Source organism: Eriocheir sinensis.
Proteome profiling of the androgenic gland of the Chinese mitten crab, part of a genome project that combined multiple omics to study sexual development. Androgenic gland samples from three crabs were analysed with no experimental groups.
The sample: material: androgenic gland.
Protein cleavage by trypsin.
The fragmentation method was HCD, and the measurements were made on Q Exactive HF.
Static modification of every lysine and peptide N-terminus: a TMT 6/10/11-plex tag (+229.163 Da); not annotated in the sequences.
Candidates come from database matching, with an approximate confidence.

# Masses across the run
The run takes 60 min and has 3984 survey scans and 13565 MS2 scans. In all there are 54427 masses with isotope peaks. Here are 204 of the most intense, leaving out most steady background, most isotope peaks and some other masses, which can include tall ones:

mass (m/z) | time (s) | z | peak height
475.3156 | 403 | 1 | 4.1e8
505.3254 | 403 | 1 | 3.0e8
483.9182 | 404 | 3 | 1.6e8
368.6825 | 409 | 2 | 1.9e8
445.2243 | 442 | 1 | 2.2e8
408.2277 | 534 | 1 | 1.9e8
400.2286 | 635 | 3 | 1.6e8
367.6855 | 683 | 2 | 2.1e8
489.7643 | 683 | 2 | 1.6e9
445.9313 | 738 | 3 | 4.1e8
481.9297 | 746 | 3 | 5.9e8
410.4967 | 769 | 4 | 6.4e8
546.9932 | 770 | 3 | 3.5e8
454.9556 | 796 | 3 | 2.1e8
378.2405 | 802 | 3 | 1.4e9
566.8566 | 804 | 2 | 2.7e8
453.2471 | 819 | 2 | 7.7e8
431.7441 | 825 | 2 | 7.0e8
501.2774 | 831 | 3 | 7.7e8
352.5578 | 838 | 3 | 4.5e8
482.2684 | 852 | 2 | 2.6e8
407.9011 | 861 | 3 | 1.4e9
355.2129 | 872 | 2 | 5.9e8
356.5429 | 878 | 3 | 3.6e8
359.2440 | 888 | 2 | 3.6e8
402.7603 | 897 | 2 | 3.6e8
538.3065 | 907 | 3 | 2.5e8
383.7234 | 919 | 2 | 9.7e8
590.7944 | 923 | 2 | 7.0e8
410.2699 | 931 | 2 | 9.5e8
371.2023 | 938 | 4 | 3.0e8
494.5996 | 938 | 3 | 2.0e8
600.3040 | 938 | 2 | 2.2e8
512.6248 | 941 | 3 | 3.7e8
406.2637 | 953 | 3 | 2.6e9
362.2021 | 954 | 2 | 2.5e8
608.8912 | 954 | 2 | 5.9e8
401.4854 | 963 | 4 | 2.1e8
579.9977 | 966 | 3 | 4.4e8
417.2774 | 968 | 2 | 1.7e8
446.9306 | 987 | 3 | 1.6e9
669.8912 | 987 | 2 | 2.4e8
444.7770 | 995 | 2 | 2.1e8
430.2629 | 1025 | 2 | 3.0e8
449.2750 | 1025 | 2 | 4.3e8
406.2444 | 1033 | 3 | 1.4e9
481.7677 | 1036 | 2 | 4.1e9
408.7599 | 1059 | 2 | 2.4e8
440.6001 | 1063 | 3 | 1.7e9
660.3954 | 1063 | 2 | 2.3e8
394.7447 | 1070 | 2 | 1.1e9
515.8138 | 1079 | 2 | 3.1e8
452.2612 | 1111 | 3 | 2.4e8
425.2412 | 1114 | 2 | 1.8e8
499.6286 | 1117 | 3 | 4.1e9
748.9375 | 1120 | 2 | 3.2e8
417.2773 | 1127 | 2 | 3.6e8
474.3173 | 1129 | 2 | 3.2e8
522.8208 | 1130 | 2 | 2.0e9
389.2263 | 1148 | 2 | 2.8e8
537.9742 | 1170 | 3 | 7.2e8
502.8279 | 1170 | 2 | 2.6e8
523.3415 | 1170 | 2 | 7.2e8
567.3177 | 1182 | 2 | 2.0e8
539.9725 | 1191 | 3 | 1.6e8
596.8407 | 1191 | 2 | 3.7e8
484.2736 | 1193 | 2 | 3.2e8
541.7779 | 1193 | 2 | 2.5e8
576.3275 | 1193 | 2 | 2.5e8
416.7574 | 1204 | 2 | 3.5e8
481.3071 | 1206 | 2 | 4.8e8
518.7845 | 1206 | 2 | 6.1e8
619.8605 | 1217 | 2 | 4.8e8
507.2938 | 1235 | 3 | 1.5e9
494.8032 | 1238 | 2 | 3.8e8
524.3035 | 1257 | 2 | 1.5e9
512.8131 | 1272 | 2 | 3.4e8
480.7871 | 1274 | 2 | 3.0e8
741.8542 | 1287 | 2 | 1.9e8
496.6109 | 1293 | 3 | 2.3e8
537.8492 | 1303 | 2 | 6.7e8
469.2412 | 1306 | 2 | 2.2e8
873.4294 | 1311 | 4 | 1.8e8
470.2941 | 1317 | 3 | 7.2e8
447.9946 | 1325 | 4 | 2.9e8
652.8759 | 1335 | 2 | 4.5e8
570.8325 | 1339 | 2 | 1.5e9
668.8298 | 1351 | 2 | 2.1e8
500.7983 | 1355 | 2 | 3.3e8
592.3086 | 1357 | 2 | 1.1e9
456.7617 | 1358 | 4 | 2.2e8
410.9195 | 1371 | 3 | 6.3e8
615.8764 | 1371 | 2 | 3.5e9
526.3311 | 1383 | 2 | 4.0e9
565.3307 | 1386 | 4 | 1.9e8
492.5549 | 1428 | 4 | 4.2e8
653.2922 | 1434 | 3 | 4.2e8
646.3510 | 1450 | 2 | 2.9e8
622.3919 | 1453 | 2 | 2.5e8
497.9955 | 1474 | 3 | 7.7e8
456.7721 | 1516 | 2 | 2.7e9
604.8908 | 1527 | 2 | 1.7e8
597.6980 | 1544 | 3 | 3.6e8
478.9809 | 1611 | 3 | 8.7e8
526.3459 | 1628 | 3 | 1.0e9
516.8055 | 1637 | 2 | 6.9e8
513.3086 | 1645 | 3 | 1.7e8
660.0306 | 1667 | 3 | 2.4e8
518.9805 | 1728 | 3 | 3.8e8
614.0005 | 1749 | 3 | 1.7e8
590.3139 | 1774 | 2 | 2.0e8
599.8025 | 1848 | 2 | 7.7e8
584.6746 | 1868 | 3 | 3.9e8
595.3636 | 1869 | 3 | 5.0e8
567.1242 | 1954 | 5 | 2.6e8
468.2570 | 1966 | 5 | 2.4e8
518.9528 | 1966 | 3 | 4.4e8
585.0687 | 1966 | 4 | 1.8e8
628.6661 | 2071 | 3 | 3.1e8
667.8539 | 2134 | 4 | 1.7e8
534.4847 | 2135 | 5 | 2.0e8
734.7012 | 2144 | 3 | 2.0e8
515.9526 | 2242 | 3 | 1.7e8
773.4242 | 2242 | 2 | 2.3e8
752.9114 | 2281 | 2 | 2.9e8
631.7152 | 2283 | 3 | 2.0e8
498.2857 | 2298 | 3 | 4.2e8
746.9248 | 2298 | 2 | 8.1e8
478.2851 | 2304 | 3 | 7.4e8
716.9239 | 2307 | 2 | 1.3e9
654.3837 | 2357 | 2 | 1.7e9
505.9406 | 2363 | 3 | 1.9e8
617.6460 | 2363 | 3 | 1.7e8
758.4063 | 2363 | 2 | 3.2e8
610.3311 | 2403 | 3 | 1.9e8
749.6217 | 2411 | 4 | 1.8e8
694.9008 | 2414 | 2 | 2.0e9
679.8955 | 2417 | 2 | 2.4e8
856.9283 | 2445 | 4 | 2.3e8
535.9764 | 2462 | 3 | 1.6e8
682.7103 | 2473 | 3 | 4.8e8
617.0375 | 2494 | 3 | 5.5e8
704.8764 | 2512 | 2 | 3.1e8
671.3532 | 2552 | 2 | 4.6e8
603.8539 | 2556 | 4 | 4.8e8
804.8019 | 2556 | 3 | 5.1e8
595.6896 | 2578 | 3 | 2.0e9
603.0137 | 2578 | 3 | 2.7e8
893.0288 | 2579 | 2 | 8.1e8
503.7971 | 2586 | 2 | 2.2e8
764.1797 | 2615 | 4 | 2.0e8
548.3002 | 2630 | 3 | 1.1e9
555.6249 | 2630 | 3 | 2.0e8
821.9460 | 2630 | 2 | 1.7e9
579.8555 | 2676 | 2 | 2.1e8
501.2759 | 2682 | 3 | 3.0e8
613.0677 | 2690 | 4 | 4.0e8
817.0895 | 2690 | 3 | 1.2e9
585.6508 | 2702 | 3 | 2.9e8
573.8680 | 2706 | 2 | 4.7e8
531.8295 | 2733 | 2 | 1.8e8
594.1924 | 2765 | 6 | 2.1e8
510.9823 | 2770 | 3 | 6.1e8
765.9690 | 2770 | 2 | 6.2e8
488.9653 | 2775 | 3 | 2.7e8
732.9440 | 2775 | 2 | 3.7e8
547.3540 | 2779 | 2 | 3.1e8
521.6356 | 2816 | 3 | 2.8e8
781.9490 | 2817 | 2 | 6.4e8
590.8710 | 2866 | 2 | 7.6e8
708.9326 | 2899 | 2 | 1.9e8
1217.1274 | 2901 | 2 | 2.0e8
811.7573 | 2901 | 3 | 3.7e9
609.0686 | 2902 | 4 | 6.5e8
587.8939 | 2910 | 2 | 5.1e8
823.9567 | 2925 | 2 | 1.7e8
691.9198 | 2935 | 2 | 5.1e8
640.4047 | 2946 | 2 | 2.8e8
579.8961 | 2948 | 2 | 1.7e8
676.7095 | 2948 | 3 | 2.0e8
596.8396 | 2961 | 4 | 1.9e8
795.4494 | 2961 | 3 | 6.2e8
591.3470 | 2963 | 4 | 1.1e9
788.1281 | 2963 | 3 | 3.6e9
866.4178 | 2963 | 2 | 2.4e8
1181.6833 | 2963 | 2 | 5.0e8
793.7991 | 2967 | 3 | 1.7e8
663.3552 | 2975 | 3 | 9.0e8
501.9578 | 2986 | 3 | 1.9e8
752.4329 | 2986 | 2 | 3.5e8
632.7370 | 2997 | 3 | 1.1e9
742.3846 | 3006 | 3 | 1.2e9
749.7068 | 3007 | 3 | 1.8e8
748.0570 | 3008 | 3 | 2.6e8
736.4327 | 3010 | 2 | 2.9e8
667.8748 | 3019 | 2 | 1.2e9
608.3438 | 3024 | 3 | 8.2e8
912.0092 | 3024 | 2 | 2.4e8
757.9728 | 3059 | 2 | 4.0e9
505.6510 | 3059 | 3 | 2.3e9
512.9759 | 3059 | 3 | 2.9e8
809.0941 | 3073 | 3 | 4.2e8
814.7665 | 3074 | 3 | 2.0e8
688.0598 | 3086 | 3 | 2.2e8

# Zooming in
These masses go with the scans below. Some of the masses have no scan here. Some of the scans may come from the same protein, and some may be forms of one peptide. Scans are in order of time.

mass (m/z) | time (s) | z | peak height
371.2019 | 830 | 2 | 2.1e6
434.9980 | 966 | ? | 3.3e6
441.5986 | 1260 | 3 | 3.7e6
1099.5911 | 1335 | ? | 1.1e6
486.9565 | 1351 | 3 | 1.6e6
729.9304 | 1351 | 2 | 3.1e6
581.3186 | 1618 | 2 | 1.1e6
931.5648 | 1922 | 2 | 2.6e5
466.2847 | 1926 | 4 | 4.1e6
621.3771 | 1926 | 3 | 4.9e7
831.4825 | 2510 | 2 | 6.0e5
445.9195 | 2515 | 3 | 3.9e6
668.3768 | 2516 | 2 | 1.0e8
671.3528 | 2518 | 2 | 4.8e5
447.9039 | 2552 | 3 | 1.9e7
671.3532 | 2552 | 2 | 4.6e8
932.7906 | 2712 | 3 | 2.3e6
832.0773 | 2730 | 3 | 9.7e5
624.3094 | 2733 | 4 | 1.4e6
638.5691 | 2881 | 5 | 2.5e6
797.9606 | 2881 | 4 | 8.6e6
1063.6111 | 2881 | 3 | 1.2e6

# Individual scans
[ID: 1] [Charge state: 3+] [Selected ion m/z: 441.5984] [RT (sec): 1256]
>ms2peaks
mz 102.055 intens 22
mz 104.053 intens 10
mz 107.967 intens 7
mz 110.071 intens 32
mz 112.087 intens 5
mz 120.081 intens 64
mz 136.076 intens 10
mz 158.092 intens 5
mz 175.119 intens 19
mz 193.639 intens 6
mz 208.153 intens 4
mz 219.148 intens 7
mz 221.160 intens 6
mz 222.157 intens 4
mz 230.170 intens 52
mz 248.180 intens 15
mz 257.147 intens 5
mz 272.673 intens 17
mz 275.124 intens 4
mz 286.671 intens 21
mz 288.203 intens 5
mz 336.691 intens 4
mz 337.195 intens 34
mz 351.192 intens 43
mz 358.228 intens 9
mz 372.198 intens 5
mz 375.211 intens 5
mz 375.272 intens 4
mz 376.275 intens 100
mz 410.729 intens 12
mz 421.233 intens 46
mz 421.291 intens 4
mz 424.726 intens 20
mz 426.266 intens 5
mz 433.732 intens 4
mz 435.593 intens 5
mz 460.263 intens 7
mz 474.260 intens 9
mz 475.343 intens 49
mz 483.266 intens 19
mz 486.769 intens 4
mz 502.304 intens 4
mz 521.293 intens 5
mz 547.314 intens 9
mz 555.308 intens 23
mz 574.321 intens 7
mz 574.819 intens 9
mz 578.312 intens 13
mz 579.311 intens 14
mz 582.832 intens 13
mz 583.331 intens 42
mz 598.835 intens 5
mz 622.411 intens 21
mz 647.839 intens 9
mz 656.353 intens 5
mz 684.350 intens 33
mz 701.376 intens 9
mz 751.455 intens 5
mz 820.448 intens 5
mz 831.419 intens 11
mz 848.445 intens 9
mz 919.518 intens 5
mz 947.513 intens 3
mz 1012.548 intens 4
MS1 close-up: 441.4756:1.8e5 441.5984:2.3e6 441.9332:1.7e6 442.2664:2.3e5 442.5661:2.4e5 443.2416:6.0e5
Peaks accounted for:
376.28 → y1
475.34 → y2
622.41 → y3
751.46 → y4
193.64 → b1^2
286.67 → b3^2
701.38 → b4
351.19 → b4^2
848.45 → b5
424.73 → b5^2
947.51 → b6
474.26 → b6^2
426.27 → b2-17
555.31 → b3-17
684.35 → b4-17
831.42 → b5-17
820.45 → a5
919.52 → a6
435.59 → parent-18^3
102.06 → imm(E)
112.09 → imm(R-17)
120.08 → imm(F)
230.17 → cleaved tag
Ranking: {"RGEEFVK": 0.95}

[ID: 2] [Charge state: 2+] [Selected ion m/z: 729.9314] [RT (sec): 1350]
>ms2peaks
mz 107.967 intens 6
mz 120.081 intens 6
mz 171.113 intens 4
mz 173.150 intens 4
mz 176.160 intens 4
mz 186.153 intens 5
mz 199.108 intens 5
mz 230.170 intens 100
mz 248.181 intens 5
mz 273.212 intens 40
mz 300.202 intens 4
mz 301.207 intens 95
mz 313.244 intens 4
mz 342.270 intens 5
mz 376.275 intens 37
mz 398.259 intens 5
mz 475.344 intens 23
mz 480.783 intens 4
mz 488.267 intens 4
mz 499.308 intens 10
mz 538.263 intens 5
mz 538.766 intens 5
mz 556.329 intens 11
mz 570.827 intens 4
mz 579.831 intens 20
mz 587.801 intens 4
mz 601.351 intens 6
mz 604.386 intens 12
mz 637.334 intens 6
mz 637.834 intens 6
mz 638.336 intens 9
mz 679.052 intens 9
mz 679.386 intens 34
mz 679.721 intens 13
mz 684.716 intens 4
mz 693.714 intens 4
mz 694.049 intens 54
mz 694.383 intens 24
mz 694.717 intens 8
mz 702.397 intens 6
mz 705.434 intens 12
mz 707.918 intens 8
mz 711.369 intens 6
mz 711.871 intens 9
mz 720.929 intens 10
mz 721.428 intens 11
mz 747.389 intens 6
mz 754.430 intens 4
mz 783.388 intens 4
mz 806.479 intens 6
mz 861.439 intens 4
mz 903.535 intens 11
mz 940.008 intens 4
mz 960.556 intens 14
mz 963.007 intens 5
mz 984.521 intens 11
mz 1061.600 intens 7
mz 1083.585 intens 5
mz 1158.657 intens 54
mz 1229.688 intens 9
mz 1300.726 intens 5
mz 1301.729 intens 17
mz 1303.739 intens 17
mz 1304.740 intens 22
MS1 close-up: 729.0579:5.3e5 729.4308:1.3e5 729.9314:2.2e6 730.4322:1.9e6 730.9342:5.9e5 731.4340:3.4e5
Peaks accounted for:
376.28 → y1
475.34 → y2
604.39 → y3
705.43 → y4
806.48 → y5
903.54 → y6
960.56 → y7
480.78 → y7^2
1061.60 → y8
1158.66 → y9
579.83 → y9^2
301.21 → b1
398.26 → b2
499.31 → b3
556.33 → b4
754.43 → b6
984.52 → b8
1083.59 → b9
570.83 → y9-18^2
273.21 → a1
720.93 → parent-18^2
171.11 → internal PT-28
199.11 → internal PT
230.17 → cleaved tag
721.43 → parent-18^2+i
Ranking: {"APTGPTTEVK": 0.99}

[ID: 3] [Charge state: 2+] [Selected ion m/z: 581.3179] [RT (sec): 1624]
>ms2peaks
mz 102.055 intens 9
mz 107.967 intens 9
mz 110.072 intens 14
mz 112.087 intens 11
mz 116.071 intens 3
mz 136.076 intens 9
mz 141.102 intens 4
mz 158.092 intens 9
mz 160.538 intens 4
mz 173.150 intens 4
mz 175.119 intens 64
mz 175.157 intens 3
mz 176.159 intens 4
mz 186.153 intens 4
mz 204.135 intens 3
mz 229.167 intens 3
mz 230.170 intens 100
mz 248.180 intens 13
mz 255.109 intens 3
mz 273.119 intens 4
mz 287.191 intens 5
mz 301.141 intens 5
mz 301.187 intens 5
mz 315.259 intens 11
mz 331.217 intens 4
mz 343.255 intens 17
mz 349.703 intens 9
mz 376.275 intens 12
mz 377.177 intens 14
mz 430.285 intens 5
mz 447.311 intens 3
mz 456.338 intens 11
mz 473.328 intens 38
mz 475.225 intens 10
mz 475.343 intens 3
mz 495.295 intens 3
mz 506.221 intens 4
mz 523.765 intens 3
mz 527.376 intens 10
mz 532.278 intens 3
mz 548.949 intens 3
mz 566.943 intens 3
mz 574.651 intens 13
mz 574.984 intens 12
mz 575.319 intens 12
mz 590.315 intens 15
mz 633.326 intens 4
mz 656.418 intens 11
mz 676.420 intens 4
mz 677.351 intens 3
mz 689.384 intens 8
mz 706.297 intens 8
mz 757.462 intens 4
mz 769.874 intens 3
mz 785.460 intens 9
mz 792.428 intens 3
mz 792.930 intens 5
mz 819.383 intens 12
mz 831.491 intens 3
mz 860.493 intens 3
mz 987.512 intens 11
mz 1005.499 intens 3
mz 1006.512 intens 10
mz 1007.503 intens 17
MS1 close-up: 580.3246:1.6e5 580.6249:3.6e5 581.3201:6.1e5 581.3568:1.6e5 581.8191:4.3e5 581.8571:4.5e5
Peaks accounted for:
175.12 → y1
377.18 → y3
506.22 → y4
706.30 → y6
819.38 → y7
343.26 → b1
456.34 → b2
527.38 → b3
656.42 → b4
785.46 → b5
987.51 → b7
158.09 → y1-17
273.12 → y2-17
315.26 → a1
757.46 → a5
102.06 → imm(E)
112.09 → imm(R-17)
230.17 → cleaved tag
Ranking: {"LLAEESDR": 0.75}

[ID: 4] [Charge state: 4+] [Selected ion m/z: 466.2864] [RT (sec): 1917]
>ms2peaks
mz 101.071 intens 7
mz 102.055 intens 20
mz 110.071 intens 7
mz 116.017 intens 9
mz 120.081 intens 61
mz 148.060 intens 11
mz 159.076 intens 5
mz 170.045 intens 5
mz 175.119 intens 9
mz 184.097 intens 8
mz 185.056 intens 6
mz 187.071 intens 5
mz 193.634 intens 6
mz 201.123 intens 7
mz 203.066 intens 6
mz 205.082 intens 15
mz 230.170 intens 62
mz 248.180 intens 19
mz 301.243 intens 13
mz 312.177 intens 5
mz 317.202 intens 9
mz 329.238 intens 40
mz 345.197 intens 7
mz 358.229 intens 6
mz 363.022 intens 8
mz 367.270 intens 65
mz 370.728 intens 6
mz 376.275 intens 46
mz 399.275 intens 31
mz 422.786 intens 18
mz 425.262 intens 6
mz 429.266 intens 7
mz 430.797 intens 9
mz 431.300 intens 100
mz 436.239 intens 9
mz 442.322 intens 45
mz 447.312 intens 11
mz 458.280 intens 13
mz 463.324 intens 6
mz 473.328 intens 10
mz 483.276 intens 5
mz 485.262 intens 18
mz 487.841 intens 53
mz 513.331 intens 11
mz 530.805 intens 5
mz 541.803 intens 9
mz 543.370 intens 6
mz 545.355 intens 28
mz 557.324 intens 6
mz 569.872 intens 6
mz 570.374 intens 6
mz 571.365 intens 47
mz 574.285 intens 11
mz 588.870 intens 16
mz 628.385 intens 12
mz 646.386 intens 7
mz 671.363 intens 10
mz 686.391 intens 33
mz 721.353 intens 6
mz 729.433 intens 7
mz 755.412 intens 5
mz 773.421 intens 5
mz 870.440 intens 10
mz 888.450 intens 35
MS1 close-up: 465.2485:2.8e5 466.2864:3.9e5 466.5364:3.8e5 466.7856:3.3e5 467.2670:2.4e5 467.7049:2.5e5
Peaks accounted for:
376.28 → y1
367.27 → y2^2
431.30 → y3^2
487.84 → y4^2
545.36 → y5^2
588.87 → y6^2
646.39 → y7^2
329.24 → b1
442.32 → b2
571.37 → b3
686.39 → b4
773.42 → b5
888.45 → b6
422.79 → y3-17^2
755.41 → b5-18
870.44 → b6-18
301.24 → a1
543.37 → a3
185.06 → internal DS-18
203.07 → internal DS
101.07 → imm(Q)
102.06 → imm(E)
230.17 → cleaved tag
Ranking: {"VLEDSDLQKK": 0.99}

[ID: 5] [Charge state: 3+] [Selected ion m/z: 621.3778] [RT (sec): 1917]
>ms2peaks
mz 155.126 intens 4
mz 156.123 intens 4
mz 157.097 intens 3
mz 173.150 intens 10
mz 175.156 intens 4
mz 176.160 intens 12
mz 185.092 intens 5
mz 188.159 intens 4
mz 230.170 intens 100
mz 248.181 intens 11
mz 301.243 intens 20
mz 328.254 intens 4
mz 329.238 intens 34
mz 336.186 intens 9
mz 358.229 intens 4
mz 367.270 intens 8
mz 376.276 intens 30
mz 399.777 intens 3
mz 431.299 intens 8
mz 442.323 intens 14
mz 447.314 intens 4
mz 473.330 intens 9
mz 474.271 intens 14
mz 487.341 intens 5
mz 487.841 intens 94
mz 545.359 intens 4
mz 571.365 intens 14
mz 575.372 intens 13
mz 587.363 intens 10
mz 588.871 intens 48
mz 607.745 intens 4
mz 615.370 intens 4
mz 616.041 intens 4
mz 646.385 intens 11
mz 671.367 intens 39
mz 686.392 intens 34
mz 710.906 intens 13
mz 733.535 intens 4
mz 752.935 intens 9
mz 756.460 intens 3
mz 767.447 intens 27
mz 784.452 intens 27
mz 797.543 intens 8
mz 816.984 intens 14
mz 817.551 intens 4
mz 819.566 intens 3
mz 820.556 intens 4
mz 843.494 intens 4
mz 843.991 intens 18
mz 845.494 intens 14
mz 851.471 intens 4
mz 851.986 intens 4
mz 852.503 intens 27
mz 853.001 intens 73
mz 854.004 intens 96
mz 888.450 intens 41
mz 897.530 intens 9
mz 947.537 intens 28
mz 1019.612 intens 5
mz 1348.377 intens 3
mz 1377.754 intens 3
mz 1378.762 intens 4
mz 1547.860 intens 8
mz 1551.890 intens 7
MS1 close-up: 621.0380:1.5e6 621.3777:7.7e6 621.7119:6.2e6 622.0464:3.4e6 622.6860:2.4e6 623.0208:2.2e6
Same neutral mass as scan 4, at another charge and at about the same time. Recurring here: scan 4's b6, y1, y2^2, y3^2, y4^2, y5^2, y6^2 and y7^2.
Peaks accounted for:
376.28 → y1
733.54 → y2
367.27 → y2^2
431.30 → y3^2
487.84 → y4^2
545.36 → y5^2
588.87 → y6^2
646.39 → y7^2
710.91 → y8^2
474.27 → y8^3
767.45 → y9^2
329.24 → b1
442.32 → b2
571.37 → b3
686.39 → b4
888.45 → b6
301.24 → a1
615.37 → parent-18^3
230.17 → cleaved tag
Ranking: {"VLEDSDLQKK": 0.99}

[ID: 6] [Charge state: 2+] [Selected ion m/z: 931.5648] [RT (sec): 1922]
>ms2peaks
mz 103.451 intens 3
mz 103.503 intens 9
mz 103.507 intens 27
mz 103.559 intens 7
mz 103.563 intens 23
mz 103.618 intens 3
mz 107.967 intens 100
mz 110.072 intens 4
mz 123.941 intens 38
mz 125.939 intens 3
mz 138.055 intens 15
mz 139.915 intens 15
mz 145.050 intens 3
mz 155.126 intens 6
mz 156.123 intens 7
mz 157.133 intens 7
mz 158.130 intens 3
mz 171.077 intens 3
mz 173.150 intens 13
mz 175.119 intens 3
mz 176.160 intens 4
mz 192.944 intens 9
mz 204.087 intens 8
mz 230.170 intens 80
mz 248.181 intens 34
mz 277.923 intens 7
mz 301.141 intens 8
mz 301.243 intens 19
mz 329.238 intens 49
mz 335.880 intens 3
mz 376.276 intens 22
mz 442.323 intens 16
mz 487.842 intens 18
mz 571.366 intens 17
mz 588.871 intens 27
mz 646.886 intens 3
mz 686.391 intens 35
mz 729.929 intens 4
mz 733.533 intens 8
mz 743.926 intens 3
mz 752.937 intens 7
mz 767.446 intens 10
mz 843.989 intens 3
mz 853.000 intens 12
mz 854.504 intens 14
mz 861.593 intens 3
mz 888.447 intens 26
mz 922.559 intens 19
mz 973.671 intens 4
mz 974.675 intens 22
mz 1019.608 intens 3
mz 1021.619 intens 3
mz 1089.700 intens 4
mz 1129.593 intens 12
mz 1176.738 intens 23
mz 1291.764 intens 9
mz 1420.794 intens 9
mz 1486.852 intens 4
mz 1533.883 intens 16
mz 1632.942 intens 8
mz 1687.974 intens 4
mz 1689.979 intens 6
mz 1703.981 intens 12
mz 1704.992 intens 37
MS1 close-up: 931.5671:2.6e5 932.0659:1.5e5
The same neutral mass as scan 4, at another charge and at about the same time. The peaks in common include that scan's b1, b2, b3, b4, b6, y1 and y6^2.
Peaks accounted for:
376.28 → y1
733.53 → y2
861.59 → y3
974.68 → y4
1089.70 → y5
1176.74 → y6
588.87 → y6^2
1291.76 → y7
1420.79 → y8
1533.88 → y9
767.45 → y9^2
329.24 → b1
442.32 → b2
571.37 → b3
686.39 → b4
888.45 → b6
1129.59 → b8
1486.85 → b9
743.93 → b9^2
301.24 → a1
922.56 → parent-18^2
230.17 → cleaved tag
Ranking: {"VLEDSDLQKK": 0.99}

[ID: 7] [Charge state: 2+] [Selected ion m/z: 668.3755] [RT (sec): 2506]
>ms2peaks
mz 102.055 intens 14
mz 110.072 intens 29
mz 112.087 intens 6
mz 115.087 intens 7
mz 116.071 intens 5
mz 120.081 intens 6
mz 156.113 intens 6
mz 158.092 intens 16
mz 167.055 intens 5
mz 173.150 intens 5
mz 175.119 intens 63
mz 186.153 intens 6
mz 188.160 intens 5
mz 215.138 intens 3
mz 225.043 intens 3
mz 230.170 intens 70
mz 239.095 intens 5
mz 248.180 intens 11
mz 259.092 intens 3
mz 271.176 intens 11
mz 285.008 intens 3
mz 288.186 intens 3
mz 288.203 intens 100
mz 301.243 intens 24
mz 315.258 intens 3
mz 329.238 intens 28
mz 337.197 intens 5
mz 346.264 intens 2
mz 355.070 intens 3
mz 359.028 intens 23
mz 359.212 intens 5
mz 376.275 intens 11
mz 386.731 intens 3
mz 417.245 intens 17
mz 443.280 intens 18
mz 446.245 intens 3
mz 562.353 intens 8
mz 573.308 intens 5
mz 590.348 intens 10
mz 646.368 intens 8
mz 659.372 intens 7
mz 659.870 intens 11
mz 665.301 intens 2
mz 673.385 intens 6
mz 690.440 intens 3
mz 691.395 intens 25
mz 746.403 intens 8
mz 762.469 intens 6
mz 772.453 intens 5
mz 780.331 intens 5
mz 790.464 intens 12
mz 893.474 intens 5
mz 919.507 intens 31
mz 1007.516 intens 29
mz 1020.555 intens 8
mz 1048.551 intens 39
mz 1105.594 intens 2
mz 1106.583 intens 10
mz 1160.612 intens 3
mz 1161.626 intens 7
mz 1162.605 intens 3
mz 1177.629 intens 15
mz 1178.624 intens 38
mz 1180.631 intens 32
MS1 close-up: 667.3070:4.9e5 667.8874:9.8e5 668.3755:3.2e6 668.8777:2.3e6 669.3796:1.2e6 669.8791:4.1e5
Peaks accounted for:
175.12 → y1
288.20 → y2
417.25 → y3
746.40 → y6
893.47 → y7
1007.52 → y8
329.24 → b1
443.28 → b2
590.35 → b3
691.40 → b4
790.46 → b5
919.51 → b6
1048.55 → b7
1161.63 → b8
158.09 → y1-17
271.18 → y2-17
673.39 → b4-18
772.45 → b5-18
301.24 → a1
562.35 → a3
762.47 → a5
1020.56 → a7
659.37 → parent-18^2
259.09 → internal EE
102.06 → imm(E)
112.09 → imm(R-17)
120.08 → imm(F)
230.17 → cleaved tag
Ranking: {"VNFTVEEIR": 0.99}

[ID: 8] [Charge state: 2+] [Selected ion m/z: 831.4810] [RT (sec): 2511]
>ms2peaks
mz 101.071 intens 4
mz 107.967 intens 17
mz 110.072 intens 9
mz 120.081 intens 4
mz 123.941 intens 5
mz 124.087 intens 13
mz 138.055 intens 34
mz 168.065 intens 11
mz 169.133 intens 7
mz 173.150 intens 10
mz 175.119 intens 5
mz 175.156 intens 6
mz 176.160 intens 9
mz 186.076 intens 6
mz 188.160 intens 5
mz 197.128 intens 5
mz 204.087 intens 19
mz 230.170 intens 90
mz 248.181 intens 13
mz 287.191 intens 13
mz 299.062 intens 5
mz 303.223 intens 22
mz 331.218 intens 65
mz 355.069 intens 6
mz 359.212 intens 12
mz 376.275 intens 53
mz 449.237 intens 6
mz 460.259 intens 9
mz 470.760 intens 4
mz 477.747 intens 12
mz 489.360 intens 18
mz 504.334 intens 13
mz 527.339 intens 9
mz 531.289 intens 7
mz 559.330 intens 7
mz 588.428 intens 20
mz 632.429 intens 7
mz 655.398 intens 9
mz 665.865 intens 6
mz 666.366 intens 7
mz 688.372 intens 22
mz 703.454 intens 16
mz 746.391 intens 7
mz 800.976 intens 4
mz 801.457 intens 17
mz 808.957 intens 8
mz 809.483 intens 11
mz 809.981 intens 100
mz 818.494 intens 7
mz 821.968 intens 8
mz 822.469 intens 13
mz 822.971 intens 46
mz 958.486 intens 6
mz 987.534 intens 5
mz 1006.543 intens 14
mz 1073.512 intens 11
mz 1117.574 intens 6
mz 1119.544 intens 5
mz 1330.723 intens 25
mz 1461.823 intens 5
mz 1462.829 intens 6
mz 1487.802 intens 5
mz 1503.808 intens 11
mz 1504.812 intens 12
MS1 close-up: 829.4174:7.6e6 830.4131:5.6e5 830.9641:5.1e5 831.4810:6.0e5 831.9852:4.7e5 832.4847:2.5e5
Peaks accounted for:
376.28 → y1
489.36 → y2
588.43 → y3
703.45 → y4
1006.54 → y7
1330.72 → y10
665.87 → y10^2
331.22 → b1
527.34 → b3
655.40 → b4
958.49 → b7
1073.51 → b8
801.46 → y5-17
1117.57 → y8-17
303.22 → a1
821.97 → parent-18^2
101.07 → imm(Q)
230.17 → cleaved tag
666.37 → y10^2+i
822.47 → parent-18^2+i
Ranking: {"TPVQGMDDVLK at M+1": 0.90}

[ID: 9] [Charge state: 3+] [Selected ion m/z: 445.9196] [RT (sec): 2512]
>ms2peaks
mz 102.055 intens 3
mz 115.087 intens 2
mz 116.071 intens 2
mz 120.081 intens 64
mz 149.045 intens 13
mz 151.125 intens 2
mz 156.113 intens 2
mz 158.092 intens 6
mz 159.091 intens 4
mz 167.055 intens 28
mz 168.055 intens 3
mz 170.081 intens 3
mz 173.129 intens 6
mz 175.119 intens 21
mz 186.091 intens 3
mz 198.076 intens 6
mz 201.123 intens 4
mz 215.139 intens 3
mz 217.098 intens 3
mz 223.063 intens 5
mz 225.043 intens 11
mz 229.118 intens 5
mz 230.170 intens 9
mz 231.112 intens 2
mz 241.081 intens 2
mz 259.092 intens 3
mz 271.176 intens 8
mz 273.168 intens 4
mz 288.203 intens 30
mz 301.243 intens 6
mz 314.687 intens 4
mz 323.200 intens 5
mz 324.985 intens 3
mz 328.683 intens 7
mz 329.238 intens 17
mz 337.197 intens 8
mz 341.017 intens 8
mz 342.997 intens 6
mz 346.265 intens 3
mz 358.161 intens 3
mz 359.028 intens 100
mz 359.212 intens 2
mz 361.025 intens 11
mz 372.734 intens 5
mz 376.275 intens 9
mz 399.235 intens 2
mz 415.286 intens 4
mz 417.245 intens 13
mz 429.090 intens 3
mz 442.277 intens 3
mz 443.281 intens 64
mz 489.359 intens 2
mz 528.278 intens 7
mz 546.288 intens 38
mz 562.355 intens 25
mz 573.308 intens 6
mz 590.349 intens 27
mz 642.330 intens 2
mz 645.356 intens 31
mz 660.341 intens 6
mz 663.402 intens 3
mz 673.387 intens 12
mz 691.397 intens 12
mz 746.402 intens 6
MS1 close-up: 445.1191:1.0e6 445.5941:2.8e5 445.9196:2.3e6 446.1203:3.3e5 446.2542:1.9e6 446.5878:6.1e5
The same neutral mass as scan 7, at another charge and at about the same time. Shared peaks include scan 7's b1, b2, b3, b4, y1, y2, y3 and y6.
Peaks accounted for:
175.12 → y1
288.20 → y2
417.25 → y3
546.29 → y4
645.36 → y5
746.40 → y6
329.24 → b1
443.28 → b2
590.35 → b3
691.40 → b4
158.09 → y1-17
271.18 → y2-17
399.24 → y3-18
528.28 → y4-18
673.39 → b4-18
301.24 → a1
415.29 → a2
562.36 → a3
663.40 → a4
173.13 → internal TV-28
201.12 → internal TV
229.12 → internal VE
241.08 → internal EE-18
259.09 → internal EE
358.16 → internal VEE
102.06 → imm(E)
120.08 → imm(F)
230.17 → cleaved tag
Ranking: {"VNFTVEEIR": 0.99}

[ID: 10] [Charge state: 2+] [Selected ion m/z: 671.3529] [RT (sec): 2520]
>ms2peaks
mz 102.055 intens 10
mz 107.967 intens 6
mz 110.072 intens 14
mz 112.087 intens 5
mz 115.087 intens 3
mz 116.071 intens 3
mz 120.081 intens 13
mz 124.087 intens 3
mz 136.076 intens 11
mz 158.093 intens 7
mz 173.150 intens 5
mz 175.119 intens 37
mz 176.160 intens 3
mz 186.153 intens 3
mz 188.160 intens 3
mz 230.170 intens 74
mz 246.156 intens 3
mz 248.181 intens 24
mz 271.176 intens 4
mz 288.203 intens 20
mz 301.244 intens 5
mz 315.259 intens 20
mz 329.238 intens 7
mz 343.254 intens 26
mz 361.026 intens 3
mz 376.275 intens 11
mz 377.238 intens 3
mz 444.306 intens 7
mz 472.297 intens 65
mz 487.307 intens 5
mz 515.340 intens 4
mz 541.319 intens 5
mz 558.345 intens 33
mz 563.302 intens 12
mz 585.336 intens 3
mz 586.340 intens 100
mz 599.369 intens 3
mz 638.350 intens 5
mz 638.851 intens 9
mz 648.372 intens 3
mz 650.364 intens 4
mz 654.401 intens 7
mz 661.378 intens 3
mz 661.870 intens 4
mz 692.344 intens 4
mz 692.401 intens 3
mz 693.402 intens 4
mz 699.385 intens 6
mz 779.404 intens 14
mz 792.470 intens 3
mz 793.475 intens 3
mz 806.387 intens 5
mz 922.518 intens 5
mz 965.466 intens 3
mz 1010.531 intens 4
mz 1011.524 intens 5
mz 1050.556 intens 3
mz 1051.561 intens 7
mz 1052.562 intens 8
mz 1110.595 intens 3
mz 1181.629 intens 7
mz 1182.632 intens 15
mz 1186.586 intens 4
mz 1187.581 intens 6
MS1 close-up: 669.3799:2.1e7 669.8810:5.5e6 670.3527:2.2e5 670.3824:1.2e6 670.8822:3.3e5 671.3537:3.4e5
Peaks accounted for:
175.12 → y1
288.20 → y2
650.36 → y5
779.40 → y6
965.47 → y8
377.24 → b1
563.30 → b3
692.34 → b4
806.39 → b5
158.09 → y1-17
271.18 → y2-17
102.06 → imm(E)
112.09 → imm(R-17)
120.08 → imm(F)
230.17 → cleaved tag
Ranking: {"FADENFTLR": 0.98}

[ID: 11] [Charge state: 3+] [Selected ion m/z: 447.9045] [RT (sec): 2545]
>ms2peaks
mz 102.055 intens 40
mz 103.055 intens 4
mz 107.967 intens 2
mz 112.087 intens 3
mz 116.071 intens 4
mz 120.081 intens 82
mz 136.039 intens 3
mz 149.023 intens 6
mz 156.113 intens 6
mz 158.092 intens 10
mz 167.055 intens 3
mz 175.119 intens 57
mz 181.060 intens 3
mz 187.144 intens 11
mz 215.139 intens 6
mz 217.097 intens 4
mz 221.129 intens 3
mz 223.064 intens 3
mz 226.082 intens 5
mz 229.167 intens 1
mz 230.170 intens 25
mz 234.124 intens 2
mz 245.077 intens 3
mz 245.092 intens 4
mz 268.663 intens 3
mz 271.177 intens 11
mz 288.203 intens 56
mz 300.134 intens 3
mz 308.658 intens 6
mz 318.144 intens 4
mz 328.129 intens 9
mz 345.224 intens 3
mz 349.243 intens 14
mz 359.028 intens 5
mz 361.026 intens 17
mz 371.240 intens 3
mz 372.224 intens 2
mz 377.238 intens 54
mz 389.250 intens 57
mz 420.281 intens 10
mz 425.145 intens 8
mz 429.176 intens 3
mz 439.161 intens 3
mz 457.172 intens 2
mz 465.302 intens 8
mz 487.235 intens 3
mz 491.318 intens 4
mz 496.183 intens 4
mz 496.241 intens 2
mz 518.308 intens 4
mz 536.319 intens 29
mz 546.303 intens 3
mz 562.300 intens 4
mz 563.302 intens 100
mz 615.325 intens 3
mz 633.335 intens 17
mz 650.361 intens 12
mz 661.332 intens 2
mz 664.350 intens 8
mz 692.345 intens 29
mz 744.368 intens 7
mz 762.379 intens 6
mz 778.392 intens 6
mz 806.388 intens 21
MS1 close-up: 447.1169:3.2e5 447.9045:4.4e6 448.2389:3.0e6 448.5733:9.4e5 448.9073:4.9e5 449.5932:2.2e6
The same neutral mass as scan 10, at another charge and at about the same time. Shared peaks include that scan's b1, b3, b4, b5, y1, y2 and y5.
Peaks accounted for:
175.12 → y1
288.20 → y2
389.25 → y3
536.32 → y4
268.66 → y4^2
650.36 → y5
377.24 → b1
563.30 → b3
692.35 → b4
806.39 → b5
158.09 → y1-17
271.18 → y2-17
371.24 → y3-18
372.22 → y3-17
518.31 → y4-18
633.34 → y5-17
762.38 → y6-17
349.24 → a1
420.28 → a2
664.35 → a4
778.39 → a5
187.14 → internal TL-28
215.14 → internal TL
245.08 → internal DE
102.06 → imm(E)
112.09 → imm(R-17)
120.08 → imm(F)
230.17 → cleaved tag
Ranking: {"FADENFTLR": 0.99}

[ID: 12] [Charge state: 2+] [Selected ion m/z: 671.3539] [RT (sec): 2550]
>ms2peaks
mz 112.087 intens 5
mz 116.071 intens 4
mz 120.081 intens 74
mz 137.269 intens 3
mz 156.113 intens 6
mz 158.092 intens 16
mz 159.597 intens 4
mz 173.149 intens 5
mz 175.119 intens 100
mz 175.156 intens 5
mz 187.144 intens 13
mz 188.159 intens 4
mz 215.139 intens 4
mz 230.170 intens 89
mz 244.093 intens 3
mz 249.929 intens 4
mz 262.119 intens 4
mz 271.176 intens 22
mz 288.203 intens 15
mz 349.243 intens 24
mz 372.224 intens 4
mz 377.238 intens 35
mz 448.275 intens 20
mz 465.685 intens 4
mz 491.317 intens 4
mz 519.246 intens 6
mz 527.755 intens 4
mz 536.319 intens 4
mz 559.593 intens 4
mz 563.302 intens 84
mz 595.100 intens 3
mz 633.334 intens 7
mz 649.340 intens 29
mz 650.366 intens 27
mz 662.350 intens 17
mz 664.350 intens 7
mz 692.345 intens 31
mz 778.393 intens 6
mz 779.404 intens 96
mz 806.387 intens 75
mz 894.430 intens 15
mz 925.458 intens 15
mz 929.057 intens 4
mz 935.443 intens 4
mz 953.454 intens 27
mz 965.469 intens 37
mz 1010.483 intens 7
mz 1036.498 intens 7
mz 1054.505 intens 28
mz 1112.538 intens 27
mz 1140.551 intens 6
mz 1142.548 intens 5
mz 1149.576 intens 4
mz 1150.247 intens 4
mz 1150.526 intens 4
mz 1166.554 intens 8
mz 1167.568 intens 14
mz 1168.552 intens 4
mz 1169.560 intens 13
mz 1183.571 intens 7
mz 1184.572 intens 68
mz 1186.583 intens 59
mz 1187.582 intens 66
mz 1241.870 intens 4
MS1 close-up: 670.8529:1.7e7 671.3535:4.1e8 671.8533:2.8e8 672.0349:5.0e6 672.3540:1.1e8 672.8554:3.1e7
The same neutral mass as scan 11, at another charge and at about the same time. The peaks in common include that scan's b1, b3, b4, b5, y1, y2, y4 and y5.
Peaks accounted for:
175.12 → y1
288.20 → y2
536.32 → y4
650.37 → y5
779.40 → y6
894.43 → y7
965.47 → y8
377.24 → b1
448.28 → b2
563.30 → b3
692.35 → b4
806.39 → b5
953.45 → b6
1054.51 → b7
158.09 → y1-17
271.18 → y2-17
372.22 → y3-17
633.33 → y5-17
935.44 → b6-18
1036.50 → b7-18
1149.58 → b8-18
349.24 → a1
664.35 → a4
778.39 → a5
925.46 → a6
662.35 → parent-18^2
187.14 → internal TL-28
215.14 → internal TL
244.09 → internal EN
262.12 → internal NF
112.09 → imm(R-17)
120.08 → imm(F)
230.17 → cleaved tag
Ranking: {"FADENFTLR": 0.99}

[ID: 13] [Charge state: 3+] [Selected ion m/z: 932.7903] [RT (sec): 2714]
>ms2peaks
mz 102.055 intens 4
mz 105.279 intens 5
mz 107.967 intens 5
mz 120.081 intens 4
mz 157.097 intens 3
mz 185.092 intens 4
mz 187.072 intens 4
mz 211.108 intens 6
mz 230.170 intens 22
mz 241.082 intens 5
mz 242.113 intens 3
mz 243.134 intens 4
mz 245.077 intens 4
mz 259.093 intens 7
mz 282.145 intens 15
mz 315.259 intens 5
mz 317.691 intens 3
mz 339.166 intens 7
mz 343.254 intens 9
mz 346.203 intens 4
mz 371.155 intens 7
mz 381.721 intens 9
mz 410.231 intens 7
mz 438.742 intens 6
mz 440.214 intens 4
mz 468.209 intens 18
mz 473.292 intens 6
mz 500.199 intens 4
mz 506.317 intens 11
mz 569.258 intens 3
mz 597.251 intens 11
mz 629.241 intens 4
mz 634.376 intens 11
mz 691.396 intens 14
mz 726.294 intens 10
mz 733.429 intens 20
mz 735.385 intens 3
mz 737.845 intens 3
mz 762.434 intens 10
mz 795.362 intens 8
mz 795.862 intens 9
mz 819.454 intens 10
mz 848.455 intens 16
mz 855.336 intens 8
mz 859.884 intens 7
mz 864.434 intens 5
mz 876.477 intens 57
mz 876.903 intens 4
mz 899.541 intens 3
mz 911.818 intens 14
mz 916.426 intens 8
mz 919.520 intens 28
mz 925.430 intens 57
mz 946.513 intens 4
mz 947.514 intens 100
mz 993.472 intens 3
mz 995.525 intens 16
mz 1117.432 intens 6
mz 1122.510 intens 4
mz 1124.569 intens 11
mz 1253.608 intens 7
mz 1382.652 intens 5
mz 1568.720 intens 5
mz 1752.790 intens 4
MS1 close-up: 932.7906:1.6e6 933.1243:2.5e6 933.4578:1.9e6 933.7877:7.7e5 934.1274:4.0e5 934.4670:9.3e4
Peaks accounted for:
733.43 → y4
848.46 → y5
995.53 → y6
1124.57 → y7
1253.61 → y8
1382.65 → y9
1568.72 → y11
1752.79 → y13
876.90 → y13^2
925.43 → y14^2
343.25 → b1
506.32 → b2
634.38 → b3
691.40 → b4
762.43 → b5
819.45 → b6
876.48 → b7
947.51 → b8
243.13 → y2-18
916.43 → y14-18^2
315.26 → a1
919.52 → a8
157.10 → internal P[Oxidation]A-28
185.09 → internal P[Oxidation]A
187.07 → internal GE
211.11 → internal PP[Oxidation]
241.08 → internal EE-18
242.11 → internal P[Oxidation]AG
245.08 → internal DE
259.09 → internal EE
282.15 → internal APP[Oxidation]
339.17 → internal GAPP[Oxidation]
371.16 → internal P[Oxidation]AGE
468.21 → internal PP[Oxidation]AGE
473.29 → internal DK
500.20 → internal P[Oxidation]AGEE
597.25 → internal PP[Oxidation]AGEE
629.24 → internal P[Oxidation]AGEEE
735.39 → internal FDKD
102.06 → imm(E)
120.08 → imm(F)
230.17 → cleaved tag
Ranking: {"LYQGAGGAPP[Oxidation]AGEEEEFDKDEL": 0.70}

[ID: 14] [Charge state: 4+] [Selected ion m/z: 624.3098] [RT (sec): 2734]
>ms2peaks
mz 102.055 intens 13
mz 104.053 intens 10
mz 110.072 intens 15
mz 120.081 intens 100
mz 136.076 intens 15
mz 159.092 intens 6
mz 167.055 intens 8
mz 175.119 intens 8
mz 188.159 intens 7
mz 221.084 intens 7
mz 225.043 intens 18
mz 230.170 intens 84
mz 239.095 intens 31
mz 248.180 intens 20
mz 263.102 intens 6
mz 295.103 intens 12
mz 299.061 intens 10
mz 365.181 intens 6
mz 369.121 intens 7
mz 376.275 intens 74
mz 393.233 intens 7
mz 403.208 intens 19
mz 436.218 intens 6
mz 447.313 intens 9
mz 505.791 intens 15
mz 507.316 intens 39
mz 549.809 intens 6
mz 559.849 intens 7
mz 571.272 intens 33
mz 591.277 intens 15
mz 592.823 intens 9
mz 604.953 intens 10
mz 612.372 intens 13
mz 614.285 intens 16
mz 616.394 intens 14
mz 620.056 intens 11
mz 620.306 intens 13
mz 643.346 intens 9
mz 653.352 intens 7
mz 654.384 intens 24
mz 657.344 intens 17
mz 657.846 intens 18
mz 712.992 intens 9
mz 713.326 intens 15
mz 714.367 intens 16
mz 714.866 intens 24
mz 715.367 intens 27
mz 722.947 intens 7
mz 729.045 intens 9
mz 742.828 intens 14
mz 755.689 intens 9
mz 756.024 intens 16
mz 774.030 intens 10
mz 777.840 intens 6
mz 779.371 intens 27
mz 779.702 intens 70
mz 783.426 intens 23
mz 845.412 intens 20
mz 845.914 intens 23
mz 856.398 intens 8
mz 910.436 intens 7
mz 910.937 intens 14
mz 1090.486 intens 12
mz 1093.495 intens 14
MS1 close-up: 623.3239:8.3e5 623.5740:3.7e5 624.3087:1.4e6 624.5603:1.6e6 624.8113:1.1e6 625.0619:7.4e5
Peaks accounted for:
376.28 → y1
507.32 → y2
654.38 → y3
403.21 → y4^2
591.28 → y7^2
742.83 → y10^2
393.23 → b1
505.79 → b4^2
592.82 → b6^2
657.34 → b7^2
714.37 → b8^2
845.41 → b10^2
620.06 → parent-17^4
102.06 → imm(E)
104.05 → imm(M)
120.08 → imm(F)
136.08 → imm(Y)
230.17 → cleaved tag
620.31 → parent-17^4+i
657.85 → b7^2+i
714.87 → b8^2+i
715.37 → b8^2+2i
845.91 → b10^2+i
Ranking: {"YKMESSENFDEFMK with a sodium ion in place of a proton (+21.982 Da); the site is not settled": 0.90}

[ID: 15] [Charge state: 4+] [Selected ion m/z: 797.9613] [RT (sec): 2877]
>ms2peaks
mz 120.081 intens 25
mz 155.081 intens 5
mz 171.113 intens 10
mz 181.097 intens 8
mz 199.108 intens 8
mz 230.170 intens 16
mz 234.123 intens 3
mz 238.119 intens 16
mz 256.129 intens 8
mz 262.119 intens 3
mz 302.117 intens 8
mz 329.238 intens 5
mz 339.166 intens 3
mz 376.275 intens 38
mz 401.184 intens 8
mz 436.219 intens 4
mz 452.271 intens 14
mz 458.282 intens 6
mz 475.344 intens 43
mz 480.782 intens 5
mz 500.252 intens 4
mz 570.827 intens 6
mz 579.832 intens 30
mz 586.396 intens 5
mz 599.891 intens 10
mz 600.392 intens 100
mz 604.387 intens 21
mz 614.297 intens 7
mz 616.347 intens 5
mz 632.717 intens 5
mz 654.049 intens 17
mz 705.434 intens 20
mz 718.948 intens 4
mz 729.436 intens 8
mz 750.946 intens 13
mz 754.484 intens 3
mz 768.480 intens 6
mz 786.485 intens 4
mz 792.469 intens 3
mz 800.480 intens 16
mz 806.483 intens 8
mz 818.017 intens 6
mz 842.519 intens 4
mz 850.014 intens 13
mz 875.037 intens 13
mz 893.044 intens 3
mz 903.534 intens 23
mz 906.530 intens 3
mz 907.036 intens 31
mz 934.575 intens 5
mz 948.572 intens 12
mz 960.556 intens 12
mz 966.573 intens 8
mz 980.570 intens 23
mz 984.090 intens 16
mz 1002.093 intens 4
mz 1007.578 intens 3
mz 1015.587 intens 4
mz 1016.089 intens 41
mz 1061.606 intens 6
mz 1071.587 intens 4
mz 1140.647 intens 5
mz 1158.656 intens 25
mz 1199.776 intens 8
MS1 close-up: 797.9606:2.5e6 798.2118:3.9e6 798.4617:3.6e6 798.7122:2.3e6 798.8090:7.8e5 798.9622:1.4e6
Against scan 2, this peptide measures about 1729.97 Da heavier. Shared peaks include that scan's y4, y5, y6, y7, y7^2, y8, y9 and y9^2.
Peaks accounted for:
376.28 → y1
475.34 → y2
604.39 → y3
705.43 → y4
806.48 → y5
903.53 → y6
452.27 → y6^2
960.56 → y7
480.78 → y7^2
1061.61 → y8
1158.66 → y9
579.83 → y9^2
329.24 → b1
458.28 → b2
616.35 → b4
729.44 → b5
842.52 → b6
1199.78 → b7
600.39 → b7^2
750.95 → b10^2
800.48 → b11^2
850.01 → b12^2
907.04 → b13^2
980.57 → b14^2
1016.09 → b15^2
1140.65 → y9-18
570.83 → y9-18^2
1007.58 → b15-17^2
155.08 → internal PG
171.11 → internal GI
181.10 → internal PT-18
199.11 → internal PT
234.12 → internal NF-28
238.12 → internal PTG-18
256.13 → internal PTG
262.12 → internal NF
302.12 → internal PGM[Oxidation]
401.18 → internal PGM[Oxidation]V
500.25 → internal PGM[Oxidation]VV
614.30 → internal PGM[Oxidation]VVN
120.08 → imm(F)
230.17 → cleaved tag
Ranking: {"VETGILKPGM[Oxidation]VVNFAPTGPTTEVK": 0.90, "VETGILKP[Oxidation]GMVVNFAPTGPTTEVK": 0.05}

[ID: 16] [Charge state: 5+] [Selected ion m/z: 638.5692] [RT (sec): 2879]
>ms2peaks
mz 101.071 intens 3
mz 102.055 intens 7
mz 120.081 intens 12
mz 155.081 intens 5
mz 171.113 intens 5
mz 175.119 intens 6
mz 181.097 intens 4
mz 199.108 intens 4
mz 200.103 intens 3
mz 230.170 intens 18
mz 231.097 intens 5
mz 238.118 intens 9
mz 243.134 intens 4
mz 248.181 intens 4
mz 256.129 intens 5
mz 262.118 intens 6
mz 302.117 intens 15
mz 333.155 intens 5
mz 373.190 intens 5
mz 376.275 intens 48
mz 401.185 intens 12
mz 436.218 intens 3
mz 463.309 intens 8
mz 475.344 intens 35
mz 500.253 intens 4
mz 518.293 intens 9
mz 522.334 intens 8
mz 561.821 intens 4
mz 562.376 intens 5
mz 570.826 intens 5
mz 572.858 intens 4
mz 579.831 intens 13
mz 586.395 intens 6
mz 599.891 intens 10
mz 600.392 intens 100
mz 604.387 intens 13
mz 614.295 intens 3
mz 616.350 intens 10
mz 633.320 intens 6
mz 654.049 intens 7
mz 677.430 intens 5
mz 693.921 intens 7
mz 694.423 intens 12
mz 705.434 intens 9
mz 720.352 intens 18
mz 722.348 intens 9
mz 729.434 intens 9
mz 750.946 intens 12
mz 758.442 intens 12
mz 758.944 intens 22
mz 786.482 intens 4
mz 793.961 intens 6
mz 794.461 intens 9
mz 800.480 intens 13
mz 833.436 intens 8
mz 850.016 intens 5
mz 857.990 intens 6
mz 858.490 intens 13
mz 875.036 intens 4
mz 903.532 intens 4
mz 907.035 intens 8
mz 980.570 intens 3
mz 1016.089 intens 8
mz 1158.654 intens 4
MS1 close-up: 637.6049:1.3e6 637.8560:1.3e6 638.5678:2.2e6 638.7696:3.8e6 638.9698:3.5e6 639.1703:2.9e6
Same neutral mass as scan 15, at another charge and at about the same time. The peaks in common include that scan's b15^2, y1, y2, y3, y4, y6, y9 and y9^2.
Peaks accounted for:
376.28 → y1
475.34 → y2
604.39 → y3
705.43 → y4
903.53 → y6
1158.65 → y9
579.83 → y9^2
858.49 → y20^3
616.35 → b4
729.43 → b5
600.39 → b7^2
677.43 → b9^2
750.95 → b10^2
800.48 → b11^2
850.02 → b12^2
907.04 → b13^2
980.57 → b14^2
1016.09 → b15^2
570.83 → y9-18^2
155.08 → internal PG
171.11 → internal GI
181.10 → internal PT-18
199.11 → internal PT
231.10 → internal ET
238.12 → internal PTG-18
256.13 → internal PTG
262.12 → internal NF
302.12 → internal PGM[Oxidation]
333.16 → internal NFA
401.19 → internal PGM[Oxidation]V
500.25 → internal PGM[Oxidation]VV
614.30 → internal PGM[Oxidation]VVN
102.06 → imm(E)
120.08 → imm(F)
230.17 → cleaved tag
Ranking: {"VETGILKPGM[Oxidation]VVNFAPTGPTTEVK": 0.98}

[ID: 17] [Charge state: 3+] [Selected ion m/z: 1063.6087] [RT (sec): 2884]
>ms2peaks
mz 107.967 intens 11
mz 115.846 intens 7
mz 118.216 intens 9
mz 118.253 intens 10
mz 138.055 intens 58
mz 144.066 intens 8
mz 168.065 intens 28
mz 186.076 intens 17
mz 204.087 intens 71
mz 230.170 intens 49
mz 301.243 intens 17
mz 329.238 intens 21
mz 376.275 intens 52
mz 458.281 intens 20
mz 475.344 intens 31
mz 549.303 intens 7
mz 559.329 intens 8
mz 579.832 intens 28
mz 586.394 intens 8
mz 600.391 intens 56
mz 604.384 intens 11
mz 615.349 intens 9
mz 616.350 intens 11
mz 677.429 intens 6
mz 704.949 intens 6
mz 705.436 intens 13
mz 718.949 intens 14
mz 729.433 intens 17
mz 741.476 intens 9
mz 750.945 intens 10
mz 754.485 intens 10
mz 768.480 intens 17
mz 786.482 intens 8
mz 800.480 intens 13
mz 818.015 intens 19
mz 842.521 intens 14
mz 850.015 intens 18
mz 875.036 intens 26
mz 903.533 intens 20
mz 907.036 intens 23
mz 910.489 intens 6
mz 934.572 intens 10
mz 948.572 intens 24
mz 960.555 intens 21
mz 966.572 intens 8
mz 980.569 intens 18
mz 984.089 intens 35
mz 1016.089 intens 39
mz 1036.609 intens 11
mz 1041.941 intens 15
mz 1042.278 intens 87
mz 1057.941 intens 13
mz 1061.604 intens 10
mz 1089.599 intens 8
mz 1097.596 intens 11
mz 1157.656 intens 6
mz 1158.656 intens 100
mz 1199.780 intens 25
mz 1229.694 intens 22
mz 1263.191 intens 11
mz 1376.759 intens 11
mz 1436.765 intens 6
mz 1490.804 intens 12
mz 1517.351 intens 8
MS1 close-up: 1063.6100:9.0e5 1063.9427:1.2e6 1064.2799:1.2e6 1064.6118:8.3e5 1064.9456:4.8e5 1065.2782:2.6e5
Same neutral mass as scan 16, at another charge and at about the same time. Shared peaks include scan 16's b15^2, y1, y2, y3, y4, y6, y9 and y9^2.
Peaks accounted for:
376.28 → y1
475.34 → y2
604.38 → y3
705.44 → y4
903.53 → y6
960.56 → y7
1061.60 → y8
1158.66 → y9
579.83 → y9^2
1229.69 → y10
615.35 → y10^2
1376.76 → y11
1490.80 → y12
329.24 → b1
458.28 → b2
559.33 → b3
616.35 → b4
729.43 → b5
842.52 → b6
1199.78 → b7
600.39 → b7^2
677.43 → b9^2
750.95 → b10^2
800.48 → b11^2
850.02 → b12^2
907.04 → b13^2
980.57 → b14^2
1016.09 → b15^2
301.24 → a1
1042.28 → parent-64^3
1057.94 → parent-17^3
230.17 → cleaved tag
Ranking: {"VETGILKPGM[Oxidation]VVNFAPTGPTTEVK": 0.99}

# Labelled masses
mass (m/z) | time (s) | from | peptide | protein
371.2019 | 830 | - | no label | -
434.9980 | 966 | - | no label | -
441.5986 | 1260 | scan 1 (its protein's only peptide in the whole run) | RGEEFVK | Translation initiation factor eIF2B subunit alpha (A0AAU7YUR6) (rests on one peptide)
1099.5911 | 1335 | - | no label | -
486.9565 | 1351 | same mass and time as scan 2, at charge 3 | APTGPTTEVK | Elongation factor 1-alpha (A0A2D1N515)
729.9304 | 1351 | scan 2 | APTGPTTEVK | Elongation factor 1-alpha (A0A2D1N515)
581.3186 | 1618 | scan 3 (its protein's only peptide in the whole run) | LLAEESDR (uncertain) | Ferritin 1 (D6MXQ4), if the peptide is right (rests on one peptide)
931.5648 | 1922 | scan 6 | VLEDSDLQKK | HSP70
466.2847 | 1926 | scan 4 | VLEDSDLQKK | HSP70
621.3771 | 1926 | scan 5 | VLEDSDLQKK | HSP70
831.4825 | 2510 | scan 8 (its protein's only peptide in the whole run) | TPVQGMDDVLK at M+1 | Xrn2 (rests on one peptide)
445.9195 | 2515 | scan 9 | VNFTVEEIR | EF2
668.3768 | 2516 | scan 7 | VNFTVEEIR | EF2
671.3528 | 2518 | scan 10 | FADENFTLR | Peptidyl-prolyl cis-trans isomerase (F5ANJ0)
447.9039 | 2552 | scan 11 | FADENFTLR | Peptidyl-prolyl cis-trans isomerase (F5ANJ0)
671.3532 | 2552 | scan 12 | FADENFTLR | Peptidyl-prolyl cis-trans isomerase (F5ANJ0)
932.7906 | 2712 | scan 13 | LYQGAGGAPP[Oxidation]AGEEEEFDKDEL (uncertain) | HSP70, if the peptide is right
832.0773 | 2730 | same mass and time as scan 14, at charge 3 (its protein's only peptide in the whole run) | YKMESSENFDEFMK with a sodium ion in place of a proton (+21.982 Da) (unlocalised) | FABP (rests on one peptide)
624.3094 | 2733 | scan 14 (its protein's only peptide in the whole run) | YKMESSENFDEFMK and a sodium ion in place of a proton (+21.982 Da), position not fixed by the fragments | FABP (rests on one peptide)
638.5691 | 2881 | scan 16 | VETGILKPGM[Oxidation]VVNFAPTGPTTEVK | Elongation factor 1-alpha (A0A2D1N515)
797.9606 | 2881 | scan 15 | VETGILKPGM[Oxidation]VVNFAPTGPTTEVK (site uncertain) | Elongation factor 1-alpha (A0A2D1N515)
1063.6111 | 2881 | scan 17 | VETGILKPGM[Oxidation]VVNFAPTGPTTEVK | Elongation factor 1-alpha (A0A2D1N515)

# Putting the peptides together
- Scans 2, 15, 16 and 17: 2 peptides of Elongation factor 1-alpha (A0A2D1N515, Eriocheir sinensis). These scans cover residues 267-290 of its 461 residues.